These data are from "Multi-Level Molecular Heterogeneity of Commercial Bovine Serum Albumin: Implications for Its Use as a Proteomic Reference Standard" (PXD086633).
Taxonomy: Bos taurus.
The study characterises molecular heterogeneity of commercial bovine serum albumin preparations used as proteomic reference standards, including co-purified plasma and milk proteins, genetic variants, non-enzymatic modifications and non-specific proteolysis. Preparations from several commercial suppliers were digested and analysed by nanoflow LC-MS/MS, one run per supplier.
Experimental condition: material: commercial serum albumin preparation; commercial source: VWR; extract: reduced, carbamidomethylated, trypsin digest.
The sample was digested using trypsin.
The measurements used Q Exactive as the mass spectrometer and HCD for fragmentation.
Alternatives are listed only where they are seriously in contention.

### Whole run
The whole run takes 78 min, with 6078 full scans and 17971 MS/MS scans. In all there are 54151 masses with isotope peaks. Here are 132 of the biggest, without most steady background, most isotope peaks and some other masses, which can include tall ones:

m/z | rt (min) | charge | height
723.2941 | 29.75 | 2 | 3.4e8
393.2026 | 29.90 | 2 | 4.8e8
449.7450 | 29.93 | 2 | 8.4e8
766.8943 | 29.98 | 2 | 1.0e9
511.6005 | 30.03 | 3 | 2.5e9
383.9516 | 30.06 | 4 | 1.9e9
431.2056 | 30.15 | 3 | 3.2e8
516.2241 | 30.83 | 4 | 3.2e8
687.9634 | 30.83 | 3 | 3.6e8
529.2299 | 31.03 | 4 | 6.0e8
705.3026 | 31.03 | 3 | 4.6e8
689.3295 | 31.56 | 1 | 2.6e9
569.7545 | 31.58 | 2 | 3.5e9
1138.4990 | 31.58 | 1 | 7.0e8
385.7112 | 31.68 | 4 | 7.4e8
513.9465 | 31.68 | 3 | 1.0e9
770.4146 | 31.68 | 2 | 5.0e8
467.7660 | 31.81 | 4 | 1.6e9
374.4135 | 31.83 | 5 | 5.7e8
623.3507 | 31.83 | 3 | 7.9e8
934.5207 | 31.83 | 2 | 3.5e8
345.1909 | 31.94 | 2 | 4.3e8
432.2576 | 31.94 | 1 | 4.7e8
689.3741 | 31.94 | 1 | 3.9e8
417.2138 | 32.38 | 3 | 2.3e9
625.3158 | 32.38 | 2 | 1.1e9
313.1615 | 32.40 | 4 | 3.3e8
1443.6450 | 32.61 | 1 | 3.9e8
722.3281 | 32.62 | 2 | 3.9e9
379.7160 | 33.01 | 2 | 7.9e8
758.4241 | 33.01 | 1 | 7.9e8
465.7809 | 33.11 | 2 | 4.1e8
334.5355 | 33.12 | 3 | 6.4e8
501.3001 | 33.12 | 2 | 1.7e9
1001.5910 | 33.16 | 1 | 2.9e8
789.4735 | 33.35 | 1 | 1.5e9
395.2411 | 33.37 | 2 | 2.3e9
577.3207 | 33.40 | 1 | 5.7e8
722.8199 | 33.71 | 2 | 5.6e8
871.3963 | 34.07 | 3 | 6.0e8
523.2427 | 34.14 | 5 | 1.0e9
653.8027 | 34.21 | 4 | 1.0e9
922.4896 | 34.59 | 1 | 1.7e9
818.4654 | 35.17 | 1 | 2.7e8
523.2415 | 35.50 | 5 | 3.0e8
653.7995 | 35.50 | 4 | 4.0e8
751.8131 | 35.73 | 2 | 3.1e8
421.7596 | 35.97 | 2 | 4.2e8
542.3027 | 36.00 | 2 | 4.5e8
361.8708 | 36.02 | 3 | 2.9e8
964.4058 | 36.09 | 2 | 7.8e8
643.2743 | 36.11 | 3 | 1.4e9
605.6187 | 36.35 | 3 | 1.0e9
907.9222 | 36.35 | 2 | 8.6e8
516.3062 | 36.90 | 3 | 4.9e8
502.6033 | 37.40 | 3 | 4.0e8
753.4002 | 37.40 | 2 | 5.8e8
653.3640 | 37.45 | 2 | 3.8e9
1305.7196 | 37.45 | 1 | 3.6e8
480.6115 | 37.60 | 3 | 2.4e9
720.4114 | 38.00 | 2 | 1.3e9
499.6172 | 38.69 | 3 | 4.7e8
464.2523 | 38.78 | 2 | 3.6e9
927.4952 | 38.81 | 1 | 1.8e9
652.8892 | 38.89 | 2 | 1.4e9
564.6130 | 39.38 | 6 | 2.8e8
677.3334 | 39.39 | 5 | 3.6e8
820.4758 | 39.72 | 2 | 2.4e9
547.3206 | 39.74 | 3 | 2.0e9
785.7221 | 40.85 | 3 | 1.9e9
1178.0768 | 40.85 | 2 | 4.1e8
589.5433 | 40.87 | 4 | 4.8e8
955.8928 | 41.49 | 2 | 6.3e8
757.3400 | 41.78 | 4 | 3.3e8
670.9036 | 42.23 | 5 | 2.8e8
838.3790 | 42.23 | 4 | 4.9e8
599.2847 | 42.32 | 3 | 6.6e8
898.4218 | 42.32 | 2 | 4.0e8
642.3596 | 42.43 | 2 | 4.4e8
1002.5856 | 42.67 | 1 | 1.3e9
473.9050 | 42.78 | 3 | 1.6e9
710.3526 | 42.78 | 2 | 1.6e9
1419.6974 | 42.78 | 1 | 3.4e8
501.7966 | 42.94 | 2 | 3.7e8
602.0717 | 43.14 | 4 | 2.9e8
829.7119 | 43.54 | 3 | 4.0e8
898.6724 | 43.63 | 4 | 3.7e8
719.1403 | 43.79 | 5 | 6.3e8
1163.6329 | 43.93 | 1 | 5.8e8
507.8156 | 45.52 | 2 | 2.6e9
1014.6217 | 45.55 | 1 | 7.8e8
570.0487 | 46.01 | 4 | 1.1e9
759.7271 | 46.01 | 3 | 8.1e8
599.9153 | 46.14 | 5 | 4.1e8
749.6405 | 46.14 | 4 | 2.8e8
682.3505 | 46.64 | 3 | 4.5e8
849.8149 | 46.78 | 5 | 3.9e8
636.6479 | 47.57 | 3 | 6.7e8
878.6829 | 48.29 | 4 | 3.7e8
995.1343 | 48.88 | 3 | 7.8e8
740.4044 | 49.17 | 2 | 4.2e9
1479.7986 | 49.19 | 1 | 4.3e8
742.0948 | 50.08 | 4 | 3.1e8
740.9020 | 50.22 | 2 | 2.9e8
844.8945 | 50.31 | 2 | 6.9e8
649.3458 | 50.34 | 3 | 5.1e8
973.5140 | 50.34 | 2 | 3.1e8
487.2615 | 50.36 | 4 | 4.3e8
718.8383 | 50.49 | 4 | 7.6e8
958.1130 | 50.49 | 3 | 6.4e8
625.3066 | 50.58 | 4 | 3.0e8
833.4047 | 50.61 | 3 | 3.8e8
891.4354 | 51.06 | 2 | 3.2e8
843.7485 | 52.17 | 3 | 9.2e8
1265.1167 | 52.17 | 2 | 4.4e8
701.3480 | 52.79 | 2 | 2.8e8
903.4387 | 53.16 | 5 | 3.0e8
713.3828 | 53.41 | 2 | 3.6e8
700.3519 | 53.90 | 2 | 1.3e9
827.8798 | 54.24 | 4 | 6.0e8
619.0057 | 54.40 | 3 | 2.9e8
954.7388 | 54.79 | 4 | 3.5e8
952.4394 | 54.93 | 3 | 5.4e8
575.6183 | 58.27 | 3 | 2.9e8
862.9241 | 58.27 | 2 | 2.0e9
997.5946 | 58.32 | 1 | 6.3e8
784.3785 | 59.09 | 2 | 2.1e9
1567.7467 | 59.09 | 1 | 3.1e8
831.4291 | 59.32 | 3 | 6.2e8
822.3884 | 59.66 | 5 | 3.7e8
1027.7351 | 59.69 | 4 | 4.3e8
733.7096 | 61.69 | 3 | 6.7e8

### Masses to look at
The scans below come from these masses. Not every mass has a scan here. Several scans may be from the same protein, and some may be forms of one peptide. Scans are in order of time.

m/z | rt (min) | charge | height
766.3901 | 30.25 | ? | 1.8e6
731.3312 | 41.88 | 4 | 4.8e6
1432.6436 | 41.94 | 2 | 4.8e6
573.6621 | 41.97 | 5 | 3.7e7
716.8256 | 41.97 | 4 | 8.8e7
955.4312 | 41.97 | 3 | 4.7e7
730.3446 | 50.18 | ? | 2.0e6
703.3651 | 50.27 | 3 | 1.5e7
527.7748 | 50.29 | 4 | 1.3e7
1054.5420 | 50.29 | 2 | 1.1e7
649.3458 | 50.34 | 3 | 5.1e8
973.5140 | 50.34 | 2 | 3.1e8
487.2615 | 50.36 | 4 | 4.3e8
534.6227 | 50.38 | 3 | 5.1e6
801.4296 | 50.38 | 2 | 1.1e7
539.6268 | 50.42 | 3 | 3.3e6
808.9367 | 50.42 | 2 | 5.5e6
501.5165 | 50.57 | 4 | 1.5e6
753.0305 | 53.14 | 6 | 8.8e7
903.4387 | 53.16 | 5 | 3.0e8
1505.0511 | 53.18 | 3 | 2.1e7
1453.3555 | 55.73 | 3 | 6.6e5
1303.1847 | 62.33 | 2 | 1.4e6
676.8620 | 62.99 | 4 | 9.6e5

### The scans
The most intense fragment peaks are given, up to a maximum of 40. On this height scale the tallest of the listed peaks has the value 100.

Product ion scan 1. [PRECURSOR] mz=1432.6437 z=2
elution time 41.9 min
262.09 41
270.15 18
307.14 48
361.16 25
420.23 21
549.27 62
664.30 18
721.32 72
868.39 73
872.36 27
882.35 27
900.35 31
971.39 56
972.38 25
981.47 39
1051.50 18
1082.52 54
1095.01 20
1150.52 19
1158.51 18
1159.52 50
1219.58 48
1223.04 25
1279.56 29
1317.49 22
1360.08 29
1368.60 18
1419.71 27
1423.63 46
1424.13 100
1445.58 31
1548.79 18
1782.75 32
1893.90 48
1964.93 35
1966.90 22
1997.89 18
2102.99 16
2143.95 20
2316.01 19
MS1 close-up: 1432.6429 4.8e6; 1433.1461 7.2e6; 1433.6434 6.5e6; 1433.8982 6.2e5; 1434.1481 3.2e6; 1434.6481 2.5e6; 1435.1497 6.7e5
Peak labels: 262.09 [b2], 307.14 [y2], 361.16 [b3], 420.23 [y3], 549.27 [y4], 664.30 [y5], 721.32 [y6], 868.39 [y7], 872.36 [a8], 882.35 [b8-H2O], 900.35 [b8], 971.39 [b9], 981.47 [y8], 1051.50 [y18 2+], 1082.52 [y9], 1095.01 [y19 2+], 1150.52 [y20-H2O 2+], 1158.51 [b21 2+], 1159.52 [y20 2+], 1219.58 [y10], 1223.04 [b22 2+], 1279.56 [b23 2+], 1317.49 [b12], 1419.71 [y12], 1423.63 [precursor-H2O 2+], 1424.13 [precursor-NH3 2+], 1445.58 [b13], 1782.75 [b16], 1893.90 [y16], 1964.93 [y17], 2143.95 [b19], 2316.01 [b21]
Top candidate: TC[Carbamidomethyl]VADESHAGC[Carbamidomethyl]EKSLHTLFGDELC[Carbamidomethyl]K
Assignment confidence: 99%
Next best: nothing close

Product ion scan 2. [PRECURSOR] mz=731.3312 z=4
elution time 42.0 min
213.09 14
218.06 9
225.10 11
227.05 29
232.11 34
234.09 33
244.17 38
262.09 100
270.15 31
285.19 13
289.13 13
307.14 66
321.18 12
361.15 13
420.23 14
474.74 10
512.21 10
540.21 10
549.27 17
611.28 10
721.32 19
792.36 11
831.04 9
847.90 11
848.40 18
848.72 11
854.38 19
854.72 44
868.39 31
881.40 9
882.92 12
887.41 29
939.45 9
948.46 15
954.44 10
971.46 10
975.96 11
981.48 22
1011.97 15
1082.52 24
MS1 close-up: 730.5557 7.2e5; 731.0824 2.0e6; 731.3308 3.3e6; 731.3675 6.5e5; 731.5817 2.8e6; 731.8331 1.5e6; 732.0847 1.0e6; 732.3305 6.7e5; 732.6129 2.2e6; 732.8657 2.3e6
Peak labels: 218.06 [internal GC[Carbamidomethyl]], 225.10 [internal SH], 234.09 [a2], 262.09 [b2], 289.13 [y2-H2O], 307.14 [y2], 361.15 [b3], 420.23 [y3], 549.27 [y4], 721.32 [y6], 831.04 [y21 3+], 854.72 [y22 3+], 868.39 [y7], 981.48 [y8], 1011.97 [y17 2+], 1082.52 [y9]
Top candidate: TC[Carbamidomethyl]VADESHAGC[Carbamidomethyl]EK[Carboxymethyl]SLHTLFGDELC[Carbamidomethyl]K
Assignment confidence: 35%
Next best: other [65%]

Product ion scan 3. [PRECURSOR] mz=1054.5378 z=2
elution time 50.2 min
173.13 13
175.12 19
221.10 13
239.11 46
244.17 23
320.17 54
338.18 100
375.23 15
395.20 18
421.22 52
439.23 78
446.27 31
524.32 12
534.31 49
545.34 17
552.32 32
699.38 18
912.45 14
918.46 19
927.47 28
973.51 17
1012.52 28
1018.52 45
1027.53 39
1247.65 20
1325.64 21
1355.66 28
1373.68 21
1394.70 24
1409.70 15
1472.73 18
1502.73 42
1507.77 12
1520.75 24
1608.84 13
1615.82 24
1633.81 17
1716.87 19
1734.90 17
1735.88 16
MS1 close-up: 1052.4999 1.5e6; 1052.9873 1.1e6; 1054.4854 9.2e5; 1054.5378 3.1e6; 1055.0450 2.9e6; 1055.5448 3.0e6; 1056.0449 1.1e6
Peak labels: 173.13 [a2], 175.12 [y1], 221.10 [internal HT-H2O], 239.11 [internal HT], 320.17 [b3-H2O], 338.18 [b3], 375.23 [y3], 421.22 [b4-H2O], 439.23 [b4], 446.27 [y4], 524.32 [a5], 534.31 [b5-H2O], 545.34 [y5], 552.32 [b5], 699.38 [b6], 1409.70 [y11]
Top candidate: SLHTLFGDELC[Carbamidomethyl]K[Hex]VASLR
Assignment confidence: 85%
Next best: other [15%]

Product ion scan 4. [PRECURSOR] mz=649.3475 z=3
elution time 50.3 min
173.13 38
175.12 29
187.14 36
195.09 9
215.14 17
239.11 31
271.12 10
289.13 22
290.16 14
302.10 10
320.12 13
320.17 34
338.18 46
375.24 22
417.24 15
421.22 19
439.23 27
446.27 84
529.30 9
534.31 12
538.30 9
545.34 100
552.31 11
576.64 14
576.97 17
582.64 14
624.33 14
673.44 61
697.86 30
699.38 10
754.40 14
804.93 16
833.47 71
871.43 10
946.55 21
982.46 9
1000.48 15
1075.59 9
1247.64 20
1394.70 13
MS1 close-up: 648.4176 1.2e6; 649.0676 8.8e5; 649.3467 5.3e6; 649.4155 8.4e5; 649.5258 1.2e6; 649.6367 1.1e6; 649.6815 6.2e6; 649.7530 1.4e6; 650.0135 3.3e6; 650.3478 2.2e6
Against scan 3, this peptide measures about 162.04 Da lighter. Recurring here: scan 3's b3, b4, b5, b6, y1, y3, y4 and y5. Shifted by that mass: that scan's y11 to 1247.64.
Peak labels: 173.13 [a2], 175.12 [y1], 187.14 [internal TL-CO], 215.14 [internal TL], 239.11 [internal HT], 289.13 [internal C[Carbamidomethyl]K], 302.10 [internal GDE], 320.12 [internal FGD], 320.17 [b3-H2O], 338.18 [b3], 375.24 [y3], 417.24 [y7 2+], 421.22 [b4-H2O], 439.23 [b4], 446.27 [y4], 529.30 [y9-H2O 2+], 538.30 [y9 2+], 545.34 [y5], 552.31 [b5], 582.64 [y15 3+], 624.33 [y11 2+], 673.44 [y6], 697.86 [y12 2+], 699.38 [b6], 754.40 [y13 2+], 804.93 [y14 2+], 833.47 [y7], 871.43 [b8], 946.55 [y8], 982.46 [b9-H2O], 1000.48 [b9], 1075.59 [y9], 1247.64 [y11], 1394.70 [y12]
Top candidate: SLHTLFGDELC[Carbamidomethyl]KVASLR
Assignment confidence: 99%
Next best: nothing close

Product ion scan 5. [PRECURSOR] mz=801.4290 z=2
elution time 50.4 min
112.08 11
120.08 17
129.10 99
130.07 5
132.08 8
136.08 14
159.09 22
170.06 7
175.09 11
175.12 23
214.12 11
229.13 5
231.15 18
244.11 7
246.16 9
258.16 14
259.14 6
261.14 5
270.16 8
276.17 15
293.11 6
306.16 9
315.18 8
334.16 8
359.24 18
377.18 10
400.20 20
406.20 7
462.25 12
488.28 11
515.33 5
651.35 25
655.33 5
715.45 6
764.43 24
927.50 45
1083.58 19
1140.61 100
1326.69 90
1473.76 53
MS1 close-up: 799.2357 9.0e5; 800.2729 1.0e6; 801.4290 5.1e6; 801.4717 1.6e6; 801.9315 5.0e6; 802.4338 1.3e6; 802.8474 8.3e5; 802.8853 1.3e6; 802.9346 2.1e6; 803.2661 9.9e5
Peak labels: 120.08 [F immonium], 136.08 [Y immonium], 159.09 [W immonium], 175.12 [y1], 214.12 [internal GK[Formyl]], 229.13 [y2-NH3], 244.11 [internal WG], 246.16 [y2], 258.16 [b2-H2O], 259.14 [b2-NH3], 276.17 [b2], 293.11 [internal YE], 306.16 [internal FW-CO], 334.16 [internal FW], 359.24 [y3], 377.18 [internal GK[Formyl]Y], 400.20 [internal WGK[Formyl]], 406.20 [internal LYE], 462.25 [b3], 488.28 [y4], 651.35 [y5], 655.33 [y10-NH3 2+], 764.43 [y6], 927.50 [y7], 1083.58 [y8], 1140.61 [y9], 1326.69 [y10], 1473.76 [y11]
Top candidate: KFWGK[Formyl]YLYEIAR
Assignment confidence: 90%
Next best: nothing close

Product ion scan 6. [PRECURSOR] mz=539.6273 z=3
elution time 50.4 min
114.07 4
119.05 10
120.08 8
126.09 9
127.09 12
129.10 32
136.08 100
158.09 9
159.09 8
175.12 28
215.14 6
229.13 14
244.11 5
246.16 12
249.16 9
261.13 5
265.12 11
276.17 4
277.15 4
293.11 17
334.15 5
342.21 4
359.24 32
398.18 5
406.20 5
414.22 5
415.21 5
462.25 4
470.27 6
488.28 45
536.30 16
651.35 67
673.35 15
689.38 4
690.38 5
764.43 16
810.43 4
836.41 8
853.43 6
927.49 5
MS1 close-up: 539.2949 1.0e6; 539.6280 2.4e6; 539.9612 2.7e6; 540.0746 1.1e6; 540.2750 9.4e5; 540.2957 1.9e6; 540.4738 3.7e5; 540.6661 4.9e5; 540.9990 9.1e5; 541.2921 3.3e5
Compared with scan 5, the neutral mass is about 15.02 Da heavier. Shared peaks include scan 5's b3, y1, y2, y3, y4, y5, y6 and y7.
Peak labels: 120.08 [F immonium], 136.08 [Y immonium], 158.09 [y1-NH3], 159.09 [W immonium], 175.12 [y1], 229.13 [y2-NH3], 244.11 [internal WG], 246.16 [y2], 249.16 [internal YL-CO], 265.12 [internal YE-CO], 276.17 [b2], 277.15 [internal YL], 293.11 [internal YE], 334.15 [internal FW], 342.21 [y3-NH3], 359.24 [y3], 406.20 [internal LYE], 415.21 [internal WGK[Carbamyl]], 462.25 [b3], 470.27 [y4-H2O], 488.28 [y4], 651.35 [y5], 673.35 [b5-NH3], 690.38 [b5], 764.43 [y6], 836.41 [b6-NH3], 853.43 [b6], 927.49 [y7]
Top candidate: KFWGK[Carbamyl]YLYEIAR
Assignment confidence: 90%
Next best: nothing close

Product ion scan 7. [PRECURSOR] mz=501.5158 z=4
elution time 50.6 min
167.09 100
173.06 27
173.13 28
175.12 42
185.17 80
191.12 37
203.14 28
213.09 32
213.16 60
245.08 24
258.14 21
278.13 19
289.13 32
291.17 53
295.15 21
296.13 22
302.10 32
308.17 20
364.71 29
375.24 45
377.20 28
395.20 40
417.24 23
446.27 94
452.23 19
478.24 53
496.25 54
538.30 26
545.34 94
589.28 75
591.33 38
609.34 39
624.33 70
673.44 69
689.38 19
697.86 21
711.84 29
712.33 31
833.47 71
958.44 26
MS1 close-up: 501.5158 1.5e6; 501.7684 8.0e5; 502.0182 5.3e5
Compared with scan 4, the neutral mass is about 57.01 Da heavier. Shared peaks include that scan's y4, y5, y6, y7, y7 2+, y9 2+, y11 2+ and y12 2+. Moved by the same mass: that scan's b3 to 395.20, b4 to 496.25, b5 to 609.34.
Peak labels: 173.06 [internal GD], 175.12 [y1], 245.08 [internal DE], 258.14 [b2], 289.13 [internal C[Carbamidomethyl]K], 302.10 [internal GDE], 375.24 [y3], 377.20 [b3-H2O], 395.20 [b3], 417.24 [y7 2+], 446.27 [y4], 478.24 [b4-H2O], 496.25 [b4], 538.30 [y9 2+], 545.34 [y5], 591.33 [b5-H2O], 609.34 [b5], 624.33 [y11 2+], 673.44 [y6], 697.86 [y12 2+], 833.47 [y7]
Top candidate: [Carbamidomethyl]-SLHTLFGDELC[Carbamidomethyl]KVASLR
Assignment confidence: 60%
Next best: SLH[Carbamidomethyl]TLFGDELC[Carbamidomethyl]KVASLR [15%]; other [25%]

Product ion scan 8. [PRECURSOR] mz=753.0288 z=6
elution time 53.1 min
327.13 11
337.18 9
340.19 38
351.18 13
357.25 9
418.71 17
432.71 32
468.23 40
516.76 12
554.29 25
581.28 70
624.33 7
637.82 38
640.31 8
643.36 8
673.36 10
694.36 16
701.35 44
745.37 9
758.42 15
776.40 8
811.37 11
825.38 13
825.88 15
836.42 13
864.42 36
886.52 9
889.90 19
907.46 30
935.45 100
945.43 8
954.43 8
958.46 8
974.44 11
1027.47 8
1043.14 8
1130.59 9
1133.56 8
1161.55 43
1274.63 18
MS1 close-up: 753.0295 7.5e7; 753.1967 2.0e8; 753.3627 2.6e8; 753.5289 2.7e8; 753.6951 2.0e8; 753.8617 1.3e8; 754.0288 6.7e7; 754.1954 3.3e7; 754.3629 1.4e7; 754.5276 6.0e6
Peak labels: 327.13 [internal YY], 340.19 [internal PEL], 351.18 [b5 2+], 357.25 [y3], 432.71 [b6 2+], 468.23 [b7 2+], 516.76 [b8 2+], 554.29 [b4], 581.28 [b9 2+], 637.82 [b10 2+], 673.36 [a5], 694.36 [b11 2+], 701.35 [b5], 745.37 [y13 2+], 825.38 [y14 2+], 825.88 [y14 2+ isotope], 836.42 [a6], 864.42 [b6], 886.52 [y8], 889.90 [y15 2+], 907.46 [a7], 935.45 [b7], 1027.47 [y17 2+], 1130.59 [y10], 1161.55 [b9], 1274.63 [b10]
Top candidate: RHPYFYAPELLYYANKYNGVFQEC[Carbamidomethyl]C[Carbamidomethyl]QAEDKGAC[Carbamidomethyl]LLPK
Assignment confidence: 90%
Next best: nothing close

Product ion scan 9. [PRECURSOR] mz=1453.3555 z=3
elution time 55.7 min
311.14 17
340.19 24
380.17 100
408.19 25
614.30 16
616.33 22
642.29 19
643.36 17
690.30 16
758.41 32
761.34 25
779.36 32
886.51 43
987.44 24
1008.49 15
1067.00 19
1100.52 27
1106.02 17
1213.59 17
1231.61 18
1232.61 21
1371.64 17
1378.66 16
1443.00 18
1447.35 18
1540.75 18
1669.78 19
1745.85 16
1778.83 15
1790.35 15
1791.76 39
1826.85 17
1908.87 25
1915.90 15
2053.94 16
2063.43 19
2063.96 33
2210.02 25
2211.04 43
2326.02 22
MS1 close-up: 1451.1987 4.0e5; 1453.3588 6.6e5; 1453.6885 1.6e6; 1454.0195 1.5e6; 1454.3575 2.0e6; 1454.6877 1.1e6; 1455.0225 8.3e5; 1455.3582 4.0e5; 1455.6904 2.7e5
Peak labels: 311.14 [internal YF], 340.19 [internal PEL], 380.17 [b3-H2O], 408.19 [internal PYF], 690.30 [b5-H2O], 758.41 [y7], 761.34 [b6-H2O], 779.36 [b6], 886.51 [y8], 987.44 [b8-H2O], 1008.49 [b16-H2O 2+], 1100.52 [b9-H2O], 1213.59 [b10-H2O], 1231.61 [b10], 1232.61 [b10 isotope], 1447.35 [precursor-H2O 3+], 1778.83 [y15], 1790.35 [y30 2+], 1791.76 [b29-H2O 2+], 2053.94 [y17], 2210.02 [y19]
Top candidate: HPYFYAPELLYYANKYN[Deamidated]GVFQEC[Carbamidomethyl]C[Carbamidomethyl]QAEDKGAC[Carbamidomethyl]LLPK
Assignment confidence: 40%
Next best: HPYFYAPELLYYANKYNGVFQEC[Carbamidomethyl]C[Carbamidomethyl]QAEDKGAC[Carbamidomethyl]LLPK selected as M+1 [5%]; other [55%]

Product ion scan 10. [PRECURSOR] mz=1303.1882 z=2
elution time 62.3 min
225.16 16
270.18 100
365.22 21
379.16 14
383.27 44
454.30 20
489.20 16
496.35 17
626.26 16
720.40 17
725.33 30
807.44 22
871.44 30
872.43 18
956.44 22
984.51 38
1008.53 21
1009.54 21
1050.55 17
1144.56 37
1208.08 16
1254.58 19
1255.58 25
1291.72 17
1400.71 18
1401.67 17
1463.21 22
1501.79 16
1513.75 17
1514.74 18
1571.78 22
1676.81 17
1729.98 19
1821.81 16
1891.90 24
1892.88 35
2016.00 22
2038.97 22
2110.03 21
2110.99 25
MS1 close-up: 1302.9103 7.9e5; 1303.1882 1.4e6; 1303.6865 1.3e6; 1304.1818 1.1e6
Peak labels: 270.18 [b3], 379.16 [internal SQY], 383.27 [b4], 496.35 [b5], 626.26 [internal PFDEH], 725.33 [internal PFDEHV], 984.51 [y8], 1144.56 [y9], 1255.58 [y10-NH3], 1513.75 [y12], 1676.81 [y13], 1891.90 [y15], 2038.97 [y16], 2110.03 [b18]
Top candidate: GLVLIAFSQYLQQC[Carbamidomethyl]PFDEHVKL
Assignment confidence: 90%
Next best: nothing close

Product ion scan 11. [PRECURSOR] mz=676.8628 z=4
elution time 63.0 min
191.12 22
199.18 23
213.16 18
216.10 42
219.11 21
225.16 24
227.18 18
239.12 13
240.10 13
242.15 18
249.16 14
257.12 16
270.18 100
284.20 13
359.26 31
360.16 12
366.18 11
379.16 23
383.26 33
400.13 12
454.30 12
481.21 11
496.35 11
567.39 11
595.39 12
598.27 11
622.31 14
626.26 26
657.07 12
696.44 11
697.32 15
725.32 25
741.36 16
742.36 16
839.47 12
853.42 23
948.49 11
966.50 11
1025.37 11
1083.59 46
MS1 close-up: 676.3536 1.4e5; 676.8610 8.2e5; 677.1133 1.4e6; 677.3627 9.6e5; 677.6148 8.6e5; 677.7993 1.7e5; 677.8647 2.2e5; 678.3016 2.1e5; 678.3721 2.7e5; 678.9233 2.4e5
Against scan 10, the neutral mass is about 99.06 Da heavier. The peaks in common include that scan's b3, b4 and b5. Shifted by that mass: scan 10's y8 to 1083.59 (y9 here).
Peak labels: 213.16 [y2-H2O], 242.15 [y6 3+], 270.18 [b3], 359.26 [y3], 360.16 [internal PFD], 366.18 [internal EHV], 379.16 [internal SQY], 383.26 [b4], 481.21 [internal DEHV], 496.35 [b5], 567.39 [b6], 595.39 [y5], 622.31 [y10 2+], 626.26 [internal PFDEH], 696.44 [b7-H2O], 725.32 [internal PFDEHV], 741.36 [y12-H2O 2+], 839.47 [y7], 1083.59 [y9]
Top candidate: GLVLIAFSQYLQQC[Carbamidomethyl]PFDEHVKLV
Assignment confidence: 90%
Next best: nothing close

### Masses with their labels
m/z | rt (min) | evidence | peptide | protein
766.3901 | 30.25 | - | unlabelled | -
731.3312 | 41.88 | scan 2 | TC[Carbamidomethyl]VADESHAGC[Carbamidomethyl]EK[Carboxymethyl]SLHTLFGDELC[Carbamidomethyl]K (only a guess) | ALB, if the peptide is right
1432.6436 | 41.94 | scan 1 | TC[Carbamidomethyl]VADESHAGC[Carbamidomethyl]EKSLHTLFGDELC[Carbamidomethyl]K | ALB
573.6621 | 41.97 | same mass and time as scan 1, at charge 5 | TC[Carbamidomethyl]VADESHAGC[Carbamidomethyl]EKSLHTLFGDELC[Carbamidomethyl]K | ALB
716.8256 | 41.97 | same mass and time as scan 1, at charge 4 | TC[Carbamidomethyl]VADESHAGC[Carbamidomethyl]EKSLHTLFGDELC[Carbamidomethyl]K | ALB
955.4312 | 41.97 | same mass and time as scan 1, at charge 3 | TC[Carbamidomethyl]VADESHAGC[Carbamidomethyl]EKSLHTLFGDELC[Carbamidomethyl]K | ALB
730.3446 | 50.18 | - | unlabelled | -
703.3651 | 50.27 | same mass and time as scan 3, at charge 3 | SLHTLFGDELC[Carbamidomethyl]K[Hex]VASLR | ALB
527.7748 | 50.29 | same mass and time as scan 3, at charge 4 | SLHTLFGDELC[Carbamidomethyl]K[Hex]VASLR | ALB
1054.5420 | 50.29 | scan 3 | SLHTLFGDELC[Carbamidomethyl]K[Hex]VASLR | ALB
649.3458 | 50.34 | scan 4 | SLHTLFGDELC[Carbamidomethyl]KVASLR | ALB
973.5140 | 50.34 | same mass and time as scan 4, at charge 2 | SLHTLFGDELC[Carbamidomethyl]KVASLR | ALB
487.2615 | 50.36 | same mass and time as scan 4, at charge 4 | SLHTLFGDELC[Carbamidomethyl]KVASLR | ALB
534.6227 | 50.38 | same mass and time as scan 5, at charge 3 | KFWGK[Formyl]YLYEIAR | ALB
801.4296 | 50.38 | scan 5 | KFWGK[Formyl]YLYEIAR | ALB
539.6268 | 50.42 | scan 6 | KFWGK[Carbamyl]YLYEIAR | ALB
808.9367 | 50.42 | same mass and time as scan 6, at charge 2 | KFWGK[Carbamyl]YLYEIAR | ALB
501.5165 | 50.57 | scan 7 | [Carbamidomethyl]-SLHTLFGDELC[Carbamidomethyl]KVASLR (uncertain) | ALB, if the peptide is right
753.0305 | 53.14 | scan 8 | RHPYFYAPELLYYANKYNGVFQEC[Carbamidomethyl]C[Carbamidomethyl]QAEDKGAC[Carbamidomethyl]LLPK | ALB
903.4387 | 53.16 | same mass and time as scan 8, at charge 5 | RHPYFYAPELLYYANKYNGVFQEC[Carbamidomethyl]C[Carbamidomethyl]QAEDKGAC[Carbamidomethyl]LLPK | ALB
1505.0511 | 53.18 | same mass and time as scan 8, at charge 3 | RHPYFYAPELLYYANKYNGVFQEC[Carbamidomethyl]C[Carbamidomethyl]QAEDKGAC[Carbamidomethyl]LLPK | ALB
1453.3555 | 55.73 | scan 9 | HPYFYAPELLYYANKYN[Deamidated]GVFQEC[Carbamidomethyl]C[Carbamidomethyl]QAEDKGAC[Carbamidomethyl]LLPK (only a guess) | ALB, if the peptide is right
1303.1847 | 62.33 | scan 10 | GLVLIAFSQYLQQC[Carbamidomethyl]PFDEHVKL | ALB
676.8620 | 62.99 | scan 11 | GLVLIAFSQYLQQC[Carbamidomethyl]PFDEHVKLV | ALB

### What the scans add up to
- Scans 1, 3, 4, 5, 6, 8, 10 and 11: 6 peptides of Albumin (ALB, P02769). These scans cover residues 45-67, 76-105 and 156-204 of its 607 residues. Scans 2, 7 and 9 may belong here too.